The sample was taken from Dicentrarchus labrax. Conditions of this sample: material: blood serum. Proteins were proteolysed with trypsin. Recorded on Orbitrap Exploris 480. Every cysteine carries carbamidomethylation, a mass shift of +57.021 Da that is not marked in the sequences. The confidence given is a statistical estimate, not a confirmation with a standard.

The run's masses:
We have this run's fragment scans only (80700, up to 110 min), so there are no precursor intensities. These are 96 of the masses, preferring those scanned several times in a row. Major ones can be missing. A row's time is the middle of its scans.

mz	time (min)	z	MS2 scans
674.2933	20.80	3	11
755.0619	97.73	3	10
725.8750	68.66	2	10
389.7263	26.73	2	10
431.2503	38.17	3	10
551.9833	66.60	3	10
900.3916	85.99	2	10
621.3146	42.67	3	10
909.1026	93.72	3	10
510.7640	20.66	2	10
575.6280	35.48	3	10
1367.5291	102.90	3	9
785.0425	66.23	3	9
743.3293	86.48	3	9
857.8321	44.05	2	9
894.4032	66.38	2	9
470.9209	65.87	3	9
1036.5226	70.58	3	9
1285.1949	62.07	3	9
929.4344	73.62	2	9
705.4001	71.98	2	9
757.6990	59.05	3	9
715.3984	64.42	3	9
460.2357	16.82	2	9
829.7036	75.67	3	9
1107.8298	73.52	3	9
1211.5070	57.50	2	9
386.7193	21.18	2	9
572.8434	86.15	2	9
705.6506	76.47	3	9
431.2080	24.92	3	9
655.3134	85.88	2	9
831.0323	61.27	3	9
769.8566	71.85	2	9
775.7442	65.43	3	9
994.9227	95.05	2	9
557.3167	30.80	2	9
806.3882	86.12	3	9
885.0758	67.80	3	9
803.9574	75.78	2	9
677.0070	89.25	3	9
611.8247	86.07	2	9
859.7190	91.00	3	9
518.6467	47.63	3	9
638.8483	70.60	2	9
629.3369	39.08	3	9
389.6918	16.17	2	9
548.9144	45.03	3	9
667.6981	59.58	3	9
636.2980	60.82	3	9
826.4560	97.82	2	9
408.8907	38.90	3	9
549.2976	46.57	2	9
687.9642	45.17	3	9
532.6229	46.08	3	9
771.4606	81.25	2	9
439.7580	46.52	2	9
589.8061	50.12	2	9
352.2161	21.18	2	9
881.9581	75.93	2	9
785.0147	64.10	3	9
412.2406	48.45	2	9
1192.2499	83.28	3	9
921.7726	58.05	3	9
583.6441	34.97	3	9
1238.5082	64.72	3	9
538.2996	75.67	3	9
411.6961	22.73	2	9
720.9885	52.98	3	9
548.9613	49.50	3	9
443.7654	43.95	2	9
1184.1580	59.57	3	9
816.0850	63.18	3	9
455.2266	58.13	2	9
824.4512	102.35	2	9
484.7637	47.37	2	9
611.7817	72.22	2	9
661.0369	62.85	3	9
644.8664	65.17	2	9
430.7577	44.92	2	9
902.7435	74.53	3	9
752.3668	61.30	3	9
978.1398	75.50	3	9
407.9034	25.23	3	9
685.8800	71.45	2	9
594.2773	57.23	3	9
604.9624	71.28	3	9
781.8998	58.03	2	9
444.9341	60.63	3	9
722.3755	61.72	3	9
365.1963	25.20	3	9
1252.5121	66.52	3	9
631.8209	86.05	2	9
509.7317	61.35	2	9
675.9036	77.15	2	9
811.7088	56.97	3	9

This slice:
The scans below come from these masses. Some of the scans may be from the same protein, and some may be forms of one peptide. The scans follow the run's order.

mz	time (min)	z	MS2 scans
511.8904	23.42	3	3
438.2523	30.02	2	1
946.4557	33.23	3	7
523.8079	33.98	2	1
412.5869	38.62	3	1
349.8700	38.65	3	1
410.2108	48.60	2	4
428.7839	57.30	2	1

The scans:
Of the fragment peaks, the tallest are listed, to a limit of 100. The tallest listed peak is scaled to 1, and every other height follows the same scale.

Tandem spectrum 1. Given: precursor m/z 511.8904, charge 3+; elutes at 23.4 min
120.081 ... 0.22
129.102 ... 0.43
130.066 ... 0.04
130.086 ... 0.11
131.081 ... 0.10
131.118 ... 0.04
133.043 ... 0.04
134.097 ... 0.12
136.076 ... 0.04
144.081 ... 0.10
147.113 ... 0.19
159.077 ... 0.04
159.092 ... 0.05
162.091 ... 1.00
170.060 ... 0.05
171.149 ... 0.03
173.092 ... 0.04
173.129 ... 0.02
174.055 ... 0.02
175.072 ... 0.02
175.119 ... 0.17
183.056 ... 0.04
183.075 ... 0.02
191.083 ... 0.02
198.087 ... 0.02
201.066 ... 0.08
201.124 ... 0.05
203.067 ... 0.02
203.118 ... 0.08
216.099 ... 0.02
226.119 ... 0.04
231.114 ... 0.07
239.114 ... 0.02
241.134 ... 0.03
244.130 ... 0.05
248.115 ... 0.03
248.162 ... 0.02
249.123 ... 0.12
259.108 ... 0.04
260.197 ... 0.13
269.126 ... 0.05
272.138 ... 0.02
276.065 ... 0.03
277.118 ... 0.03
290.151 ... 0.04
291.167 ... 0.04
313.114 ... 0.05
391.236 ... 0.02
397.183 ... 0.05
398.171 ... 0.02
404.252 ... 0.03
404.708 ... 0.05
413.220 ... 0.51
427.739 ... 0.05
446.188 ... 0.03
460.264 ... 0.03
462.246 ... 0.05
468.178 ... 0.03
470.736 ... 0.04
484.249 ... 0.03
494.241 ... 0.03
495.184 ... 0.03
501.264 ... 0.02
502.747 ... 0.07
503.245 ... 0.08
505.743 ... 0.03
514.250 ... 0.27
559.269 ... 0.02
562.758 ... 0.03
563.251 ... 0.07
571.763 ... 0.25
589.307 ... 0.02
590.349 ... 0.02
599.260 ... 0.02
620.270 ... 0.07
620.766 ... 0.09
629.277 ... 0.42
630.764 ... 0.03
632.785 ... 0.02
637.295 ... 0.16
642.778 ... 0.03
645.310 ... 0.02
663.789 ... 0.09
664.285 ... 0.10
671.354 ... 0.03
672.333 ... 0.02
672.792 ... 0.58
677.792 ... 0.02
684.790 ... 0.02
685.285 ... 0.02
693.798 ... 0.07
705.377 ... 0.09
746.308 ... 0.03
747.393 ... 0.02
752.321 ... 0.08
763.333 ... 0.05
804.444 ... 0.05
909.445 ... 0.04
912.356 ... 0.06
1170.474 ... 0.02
Peak labels: none made
Suggested sequence: no peptide assigned

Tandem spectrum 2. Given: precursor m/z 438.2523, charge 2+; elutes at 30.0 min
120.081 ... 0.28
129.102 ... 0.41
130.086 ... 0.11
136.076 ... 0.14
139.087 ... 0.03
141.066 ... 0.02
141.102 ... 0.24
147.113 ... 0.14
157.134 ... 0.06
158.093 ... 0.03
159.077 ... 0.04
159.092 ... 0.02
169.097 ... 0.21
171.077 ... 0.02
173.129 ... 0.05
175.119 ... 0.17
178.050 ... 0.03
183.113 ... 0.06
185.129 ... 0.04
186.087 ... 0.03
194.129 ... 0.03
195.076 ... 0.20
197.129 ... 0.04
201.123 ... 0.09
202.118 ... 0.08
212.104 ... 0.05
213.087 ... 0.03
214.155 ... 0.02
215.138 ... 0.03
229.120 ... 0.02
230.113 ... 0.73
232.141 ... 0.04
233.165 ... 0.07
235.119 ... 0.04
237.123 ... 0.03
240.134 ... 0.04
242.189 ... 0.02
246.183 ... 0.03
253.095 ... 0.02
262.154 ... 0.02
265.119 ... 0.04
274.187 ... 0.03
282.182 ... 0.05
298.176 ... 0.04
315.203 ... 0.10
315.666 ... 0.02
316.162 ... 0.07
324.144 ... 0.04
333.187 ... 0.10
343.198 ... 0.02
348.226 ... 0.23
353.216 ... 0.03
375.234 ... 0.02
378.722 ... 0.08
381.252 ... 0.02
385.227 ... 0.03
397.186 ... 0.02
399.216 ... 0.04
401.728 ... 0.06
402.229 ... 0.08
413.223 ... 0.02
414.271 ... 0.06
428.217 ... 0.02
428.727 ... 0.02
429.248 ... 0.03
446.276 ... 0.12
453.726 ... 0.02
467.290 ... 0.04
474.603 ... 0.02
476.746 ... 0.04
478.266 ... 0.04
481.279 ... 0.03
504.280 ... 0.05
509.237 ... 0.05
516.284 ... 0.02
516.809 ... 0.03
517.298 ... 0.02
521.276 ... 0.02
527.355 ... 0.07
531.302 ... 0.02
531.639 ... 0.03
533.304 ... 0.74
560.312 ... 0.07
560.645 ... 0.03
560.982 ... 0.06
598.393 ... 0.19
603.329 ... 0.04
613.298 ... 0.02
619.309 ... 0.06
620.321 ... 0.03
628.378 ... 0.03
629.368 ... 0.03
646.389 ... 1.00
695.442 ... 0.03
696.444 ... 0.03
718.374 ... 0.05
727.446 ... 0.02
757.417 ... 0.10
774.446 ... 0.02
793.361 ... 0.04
Peak labels: 646.389 = y5, 533.304 = y4, 230.113 = b3, 129.102 = y1-18, 147.113 = y1, 446.276 = y3, 130.086 = y1-17, 315.203 = a4, 333.187 = y2, 757.417 = y7-17, 201.123 = int. IS, 202.118 = a3, 378.722 = y7-18(2+), 316.162 = y2-17, 157.134 = int. AI-28, 183.113 = int. IS-18, 212.104 = b3-18, 173.129 = int. IS-28, 159.077 = b2, 185.129 = int. AI, 429.248 = prec-18(2+), 628.378 = y5-18, 629.368 = y5-17, 516.284 = y4-17, 343.198 = b4, 159.092 = Imm-W, 774.446 = y7, 141.066 = b2-18
Suggested sequence: TGAISIWK [high, 90%]; else GTALSWLK [very low, 5%]
Different peptides fit this precursor.

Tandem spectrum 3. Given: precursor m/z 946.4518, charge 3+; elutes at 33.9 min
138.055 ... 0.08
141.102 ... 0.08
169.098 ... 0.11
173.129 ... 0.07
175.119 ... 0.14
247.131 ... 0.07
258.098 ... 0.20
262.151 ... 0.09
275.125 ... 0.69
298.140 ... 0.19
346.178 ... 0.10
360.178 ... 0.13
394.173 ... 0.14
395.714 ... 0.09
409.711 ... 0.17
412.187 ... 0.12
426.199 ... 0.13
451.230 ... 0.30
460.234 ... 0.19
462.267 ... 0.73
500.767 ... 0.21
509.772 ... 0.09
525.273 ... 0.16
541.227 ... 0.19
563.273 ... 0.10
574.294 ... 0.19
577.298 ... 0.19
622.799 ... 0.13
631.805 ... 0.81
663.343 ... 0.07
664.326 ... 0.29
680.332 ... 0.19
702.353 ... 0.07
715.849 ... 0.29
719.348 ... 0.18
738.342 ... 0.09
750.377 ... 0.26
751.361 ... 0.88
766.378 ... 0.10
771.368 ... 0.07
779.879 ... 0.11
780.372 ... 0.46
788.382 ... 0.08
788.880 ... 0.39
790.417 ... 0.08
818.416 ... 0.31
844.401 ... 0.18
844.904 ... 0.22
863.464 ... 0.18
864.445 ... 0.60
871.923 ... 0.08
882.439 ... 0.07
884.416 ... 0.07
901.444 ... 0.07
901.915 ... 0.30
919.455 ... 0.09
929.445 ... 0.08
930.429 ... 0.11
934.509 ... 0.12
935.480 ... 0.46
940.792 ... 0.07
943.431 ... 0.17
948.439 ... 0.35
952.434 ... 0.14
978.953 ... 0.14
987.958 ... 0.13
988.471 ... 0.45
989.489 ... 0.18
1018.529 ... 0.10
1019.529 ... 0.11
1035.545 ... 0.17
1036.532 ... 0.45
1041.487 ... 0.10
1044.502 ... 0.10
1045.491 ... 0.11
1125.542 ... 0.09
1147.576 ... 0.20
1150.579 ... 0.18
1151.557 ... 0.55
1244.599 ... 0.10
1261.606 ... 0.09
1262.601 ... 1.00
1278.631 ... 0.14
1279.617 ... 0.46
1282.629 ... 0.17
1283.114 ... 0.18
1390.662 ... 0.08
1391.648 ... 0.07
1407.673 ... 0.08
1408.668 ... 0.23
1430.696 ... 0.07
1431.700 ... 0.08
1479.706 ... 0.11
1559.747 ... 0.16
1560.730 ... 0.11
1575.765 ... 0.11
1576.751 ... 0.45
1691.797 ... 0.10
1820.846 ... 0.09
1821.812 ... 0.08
Peak labels: none made
Suggested sequence: no confident match

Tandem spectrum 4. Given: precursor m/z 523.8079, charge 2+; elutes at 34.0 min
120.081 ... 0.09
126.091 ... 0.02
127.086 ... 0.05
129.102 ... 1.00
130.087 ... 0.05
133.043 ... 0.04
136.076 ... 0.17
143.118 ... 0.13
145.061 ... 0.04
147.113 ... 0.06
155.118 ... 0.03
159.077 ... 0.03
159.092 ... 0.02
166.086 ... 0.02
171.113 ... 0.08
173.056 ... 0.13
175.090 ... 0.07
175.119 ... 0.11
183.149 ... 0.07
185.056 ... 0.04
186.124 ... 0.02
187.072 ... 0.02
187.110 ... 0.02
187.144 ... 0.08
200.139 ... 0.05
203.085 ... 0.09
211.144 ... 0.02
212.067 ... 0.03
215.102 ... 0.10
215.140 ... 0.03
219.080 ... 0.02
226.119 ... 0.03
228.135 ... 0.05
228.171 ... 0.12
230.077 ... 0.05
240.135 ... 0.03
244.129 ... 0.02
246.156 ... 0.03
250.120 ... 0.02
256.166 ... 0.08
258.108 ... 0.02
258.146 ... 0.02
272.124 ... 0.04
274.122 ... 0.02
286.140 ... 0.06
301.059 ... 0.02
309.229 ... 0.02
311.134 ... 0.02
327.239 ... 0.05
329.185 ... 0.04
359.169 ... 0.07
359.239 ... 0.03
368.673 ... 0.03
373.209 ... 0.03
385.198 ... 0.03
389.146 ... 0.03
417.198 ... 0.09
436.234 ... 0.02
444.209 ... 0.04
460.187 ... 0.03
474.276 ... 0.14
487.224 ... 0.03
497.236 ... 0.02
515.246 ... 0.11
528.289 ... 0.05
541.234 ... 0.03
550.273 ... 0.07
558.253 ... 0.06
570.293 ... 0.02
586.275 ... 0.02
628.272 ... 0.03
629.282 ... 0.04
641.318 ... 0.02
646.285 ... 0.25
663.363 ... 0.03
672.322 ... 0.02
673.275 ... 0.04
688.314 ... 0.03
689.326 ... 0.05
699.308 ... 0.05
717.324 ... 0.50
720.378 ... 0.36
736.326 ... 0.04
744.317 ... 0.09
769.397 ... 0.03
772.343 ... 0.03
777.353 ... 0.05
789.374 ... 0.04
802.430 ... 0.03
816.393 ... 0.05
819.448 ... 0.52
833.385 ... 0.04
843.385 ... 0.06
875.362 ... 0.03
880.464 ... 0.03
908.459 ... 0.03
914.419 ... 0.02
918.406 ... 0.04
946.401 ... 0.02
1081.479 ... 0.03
Peak labels: 819.448 = y8, 720.378 = y7, 474.276 = y9(2+), 228.171 = b2, 175.119 = y1, 120.081 = Imm-F, 550.273 = y5, 327.239 = b3, 663.363 = y6, 802.430 = y8-17, 211.144 = b2-17, 309.229 = b3-18, 436.234 = y4
Suggested sequence: VKVGINGFGR [very high, 99%]

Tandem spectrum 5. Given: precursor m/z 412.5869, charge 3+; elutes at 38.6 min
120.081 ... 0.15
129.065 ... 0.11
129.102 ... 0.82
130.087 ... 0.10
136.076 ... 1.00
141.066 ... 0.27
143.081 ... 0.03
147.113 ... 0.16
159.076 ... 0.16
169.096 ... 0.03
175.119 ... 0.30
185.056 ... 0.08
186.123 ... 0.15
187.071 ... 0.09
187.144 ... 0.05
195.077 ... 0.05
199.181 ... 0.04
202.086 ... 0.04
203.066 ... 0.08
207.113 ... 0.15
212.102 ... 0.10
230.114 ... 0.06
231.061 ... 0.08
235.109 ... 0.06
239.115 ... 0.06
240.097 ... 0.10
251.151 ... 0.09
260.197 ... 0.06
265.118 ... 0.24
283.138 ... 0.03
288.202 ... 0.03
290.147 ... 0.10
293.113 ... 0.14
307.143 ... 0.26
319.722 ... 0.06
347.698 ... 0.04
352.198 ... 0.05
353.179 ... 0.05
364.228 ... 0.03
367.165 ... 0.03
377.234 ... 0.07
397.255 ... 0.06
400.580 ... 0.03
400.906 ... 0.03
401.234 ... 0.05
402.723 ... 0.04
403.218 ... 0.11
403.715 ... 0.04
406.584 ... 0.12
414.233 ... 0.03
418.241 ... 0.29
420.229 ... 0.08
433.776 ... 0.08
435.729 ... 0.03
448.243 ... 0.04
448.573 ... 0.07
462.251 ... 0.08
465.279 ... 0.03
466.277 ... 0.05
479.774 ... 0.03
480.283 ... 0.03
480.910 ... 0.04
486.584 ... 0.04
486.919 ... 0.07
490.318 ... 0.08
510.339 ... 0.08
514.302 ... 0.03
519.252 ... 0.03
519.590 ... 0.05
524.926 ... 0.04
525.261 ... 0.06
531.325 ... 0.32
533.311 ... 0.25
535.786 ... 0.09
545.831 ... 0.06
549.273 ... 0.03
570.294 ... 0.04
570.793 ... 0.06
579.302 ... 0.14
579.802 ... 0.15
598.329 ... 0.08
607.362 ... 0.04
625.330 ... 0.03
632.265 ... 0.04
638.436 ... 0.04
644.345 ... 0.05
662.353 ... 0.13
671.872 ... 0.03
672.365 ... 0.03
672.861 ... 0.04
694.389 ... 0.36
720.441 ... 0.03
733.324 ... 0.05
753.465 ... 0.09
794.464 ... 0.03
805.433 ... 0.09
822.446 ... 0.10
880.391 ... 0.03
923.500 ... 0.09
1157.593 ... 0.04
Peak labels: 129.102 = y1-18, 147.113 = y1, 406.584 = prec-18(3+), 240.097 = b2-17, 130.087 = y1-17, 753.465 = y6, 490.318 = y8(2+), 433.776 = y7(2+), 510.339 = y4, 377.234 = y6(2+), 260.197 = y2, 397.255 = y3, 545.831 = y9-17(2+), 319.722 = y5(2+), 239.115 = b2-18, 352.198 = b3-18, 353.179 = b3-17, 638.436 = y5, 479.774 = b8-18(2+), 465.279 = b4-18
Suggested sequence: QQLLDKLHLK [high, 90%]

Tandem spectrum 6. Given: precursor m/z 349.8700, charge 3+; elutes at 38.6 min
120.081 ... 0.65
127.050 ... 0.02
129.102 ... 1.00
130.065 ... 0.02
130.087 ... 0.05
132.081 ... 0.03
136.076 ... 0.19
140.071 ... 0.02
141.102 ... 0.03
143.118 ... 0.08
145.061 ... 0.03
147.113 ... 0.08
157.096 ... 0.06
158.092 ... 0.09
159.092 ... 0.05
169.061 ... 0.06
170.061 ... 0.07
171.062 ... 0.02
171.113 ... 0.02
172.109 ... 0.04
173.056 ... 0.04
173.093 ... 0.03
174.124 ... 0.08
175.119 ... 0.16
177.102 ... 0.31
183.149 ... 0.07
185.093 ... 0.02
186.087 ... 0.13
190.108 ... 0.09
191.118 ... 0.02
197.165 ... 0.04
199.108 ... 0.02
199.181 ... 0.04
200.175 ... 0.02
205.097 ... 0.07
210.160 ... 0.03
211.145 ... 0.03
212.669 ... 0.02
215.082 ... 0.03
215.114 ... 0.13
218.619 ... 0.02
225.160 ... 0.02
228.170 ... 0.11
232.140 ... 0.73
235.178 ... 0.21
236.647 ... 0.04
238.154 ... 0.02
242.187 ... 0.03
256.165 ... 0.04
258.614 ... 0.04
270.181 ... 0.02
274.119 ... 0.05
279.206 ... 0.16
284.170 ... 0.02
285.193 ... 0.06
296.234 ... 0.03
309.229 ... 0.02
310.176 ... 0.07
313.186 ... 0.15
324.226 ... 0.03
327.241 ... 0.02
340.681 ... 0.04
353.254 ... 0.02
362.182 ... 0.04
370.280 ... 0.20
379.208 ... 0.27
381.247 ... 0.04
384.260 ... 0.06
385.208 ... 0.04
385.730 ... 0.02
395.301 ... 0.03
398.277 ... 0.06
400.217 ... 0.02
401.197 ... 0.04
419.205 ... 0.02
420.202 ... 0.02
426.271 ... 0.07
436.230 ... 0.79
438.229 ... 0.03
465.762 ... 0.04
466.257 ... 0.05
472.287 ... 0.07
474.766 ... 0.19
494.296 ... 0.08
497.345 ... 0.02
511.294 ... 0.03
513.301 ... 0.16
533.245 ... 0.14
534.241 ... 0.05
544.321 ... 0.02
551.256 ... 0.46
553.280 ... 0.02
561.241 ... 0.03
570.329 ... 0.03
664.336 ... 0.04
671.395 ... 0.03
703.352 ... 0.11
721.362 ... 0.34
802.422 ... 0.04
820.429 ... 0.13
Relative to scan 4, the neutral mass is about 0.99 Da heavier. Recurring here: that scan's b2, b3, y1 and y4. Shifted by that mass, divided by the ion's charge: that scan's y5 to 551.256, y6 to 664.336, y7 to 721.362, y8 to 820.429, y9(2+) to 474.766.
Peak labels: 129.102 = int. VG-28, 436.230 = y4, 232.140 = y2, 120.081 = Imm-F, 551.256 = y5, 721.362 = y7, 177.102 = int. GF-28, 379.208 = y3, 474.766 = y9(2+), 175.119 = y1, 215.114 = y2-17, 820.429 = y8, 228.170 = b2, 158.092 = y1-17, 190.108 = y3(2+), 143.118 = int. GI-28, 205.097 = int. GF, 157.096 = int. VG, 384.260 = b4, 285.193 = int. KVG, 398.277 = int. KVGI, 466.257 = y9-17(2+), 664.336 = y6, 385.208 = int. VGIN[Deamidated], 362.182 = y3-17, 173.056 = int. N[Deamidated]G, 145.061 = int. N[Deamidated]G-28, 211.145 = b2-17, 210.160 = b2-18, 400.217 = b8-17(2+), 218.619 = y4(2+), 270.181 = int. VGI, 327.241 = b3, 497.345 = b5, 309.229 = b3-18, 200.175 = a2, 171.113 = int. GI, 419.205 = y4-17
Suggested sequence: VKVGIN[Deamidated]GFGR [very high, 99%]

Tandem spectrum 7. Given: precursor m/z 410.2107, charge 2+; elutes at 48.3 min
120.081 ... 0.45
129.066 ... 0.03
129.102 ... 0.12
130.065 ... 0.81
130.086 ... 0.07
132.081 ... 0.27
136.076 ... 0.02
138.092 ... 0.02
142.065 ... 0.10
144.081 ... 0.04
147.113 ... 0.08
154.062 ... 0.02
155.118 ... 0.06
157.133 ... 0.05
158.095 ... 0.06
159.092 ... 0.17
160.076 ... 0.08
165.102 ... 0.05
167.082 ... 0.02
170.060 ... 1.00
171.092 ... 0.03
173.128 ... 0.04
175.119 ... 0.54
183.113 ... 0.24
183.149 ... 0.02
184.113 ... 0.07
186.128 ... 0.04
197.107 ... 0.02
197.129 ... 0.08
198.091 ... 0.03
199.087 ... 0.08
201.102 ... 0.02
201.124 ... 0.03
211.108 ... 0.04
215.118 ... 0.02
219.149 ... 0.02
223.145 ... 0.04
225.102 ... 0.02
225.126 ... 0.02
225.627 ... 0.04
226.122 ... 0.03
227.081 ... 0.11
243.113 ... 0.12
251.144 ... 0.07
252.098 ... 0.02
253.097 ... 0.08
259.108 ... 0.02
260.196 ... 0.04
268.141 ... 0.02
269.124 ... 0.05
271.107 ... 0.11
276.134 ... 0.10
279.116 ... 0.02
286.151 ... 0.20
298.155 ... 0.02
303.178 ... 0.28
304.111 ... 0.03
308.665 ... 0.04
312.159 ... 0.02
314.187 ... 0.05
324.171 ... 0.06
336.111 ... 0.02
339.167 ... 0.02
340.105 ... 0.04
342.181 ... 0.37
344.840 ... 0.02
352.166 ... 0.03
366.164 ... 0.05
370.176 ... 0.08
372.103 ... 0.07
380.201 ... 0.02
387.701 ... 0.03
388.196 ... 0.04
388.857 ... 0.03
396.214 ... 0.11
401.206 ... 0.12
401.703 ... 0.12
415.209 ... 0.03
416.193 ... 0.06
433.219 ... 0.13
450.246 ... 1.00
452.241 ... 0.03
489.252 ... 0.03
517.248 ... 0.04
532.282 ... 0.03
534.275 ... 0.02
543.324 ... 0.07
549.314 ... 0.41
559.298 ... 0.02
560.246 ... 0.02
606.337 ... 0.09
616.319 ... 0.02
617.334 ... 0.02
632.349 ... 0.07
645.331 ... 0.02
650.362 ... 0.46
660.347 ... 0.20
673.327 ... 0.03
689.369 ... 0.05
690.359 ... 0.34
Peak labels: none made
Suggested sequence: unidentified

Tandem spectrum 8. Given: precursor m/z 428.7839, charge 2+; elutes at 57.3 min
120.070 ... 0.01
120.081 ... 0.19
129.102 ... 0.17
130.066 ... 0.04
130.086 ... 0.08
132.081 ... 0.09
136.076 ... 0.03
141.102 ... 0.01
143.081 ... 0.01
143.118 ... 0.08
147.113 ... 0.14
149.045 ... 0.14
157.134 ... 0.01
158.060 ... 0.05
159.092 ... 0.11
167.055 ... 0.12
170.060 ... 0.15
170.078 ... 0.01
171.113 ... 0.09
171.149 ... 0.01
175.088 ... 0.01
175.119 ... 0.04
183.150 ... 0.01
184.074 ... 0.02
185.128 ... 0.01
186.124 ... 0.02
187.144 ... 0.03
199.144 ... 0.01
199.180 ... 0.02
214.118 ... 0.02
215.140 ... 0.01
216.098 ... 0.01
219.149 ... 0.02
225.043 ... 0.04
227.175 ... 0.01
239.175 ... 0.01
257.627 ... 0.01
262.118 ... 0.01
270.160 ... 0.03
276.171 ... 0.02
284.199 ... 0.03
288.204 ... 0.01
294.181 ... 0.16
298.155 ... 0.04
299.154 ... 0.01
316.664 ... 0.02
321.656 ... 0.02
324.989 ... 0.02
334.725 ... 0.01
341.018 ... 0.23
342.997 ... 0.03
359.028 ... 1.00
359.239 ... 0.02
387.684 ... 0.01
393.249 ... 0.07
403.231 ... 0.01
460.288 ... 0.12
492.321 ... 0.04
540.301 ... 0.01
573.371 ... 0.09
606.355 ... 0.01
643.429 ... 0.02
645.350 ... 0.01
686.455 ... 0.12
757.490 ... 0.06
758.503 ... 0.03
Peak labels: 460.288 = y4, 686.455 = y6, 171.113 = b2, 573.371 = y5, 143.118 = a2, 757.490 = y7, 175.119 = y1, 284.199 = b3, 359.239 = y3, 334.725 = y6-18(2+), 288.204 = y2
Suggested sequence: VALLTALR [very high, 99%]

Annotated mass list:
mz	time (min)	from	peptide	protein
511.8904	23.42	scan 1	unknown	-
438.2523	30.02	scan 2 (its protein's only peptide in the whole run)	TGAISIWK	slc6a4b (rests on one peptide)
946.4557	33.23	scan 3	unknown	-
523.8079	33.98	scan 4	VKVGINGFGR	Glyceraldehyde-3-phosphate dehydrogenase (A0A8C4D6T4)
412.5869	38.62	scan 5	QQLLDKLHLK	Inhibin subunit beta C (A0A8C4E618)
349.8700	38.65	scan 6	VKVGIN[Deamidated]GFGR	Glyceraldehyde-3-phosphate dehydrogenase (A0A8C4D6T4)
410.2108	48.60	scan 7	unknown	-
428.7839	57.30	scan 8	VALLTALR	Inhibin subunit beta C (A0A8C4E618)

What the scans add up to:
- Scans 5 and 8: 2 peptides of Inhibin subunit beta C (LOC127372294, A0A8C4E618). These scans cover residues 61-70 and 82-89 of its 383 residues.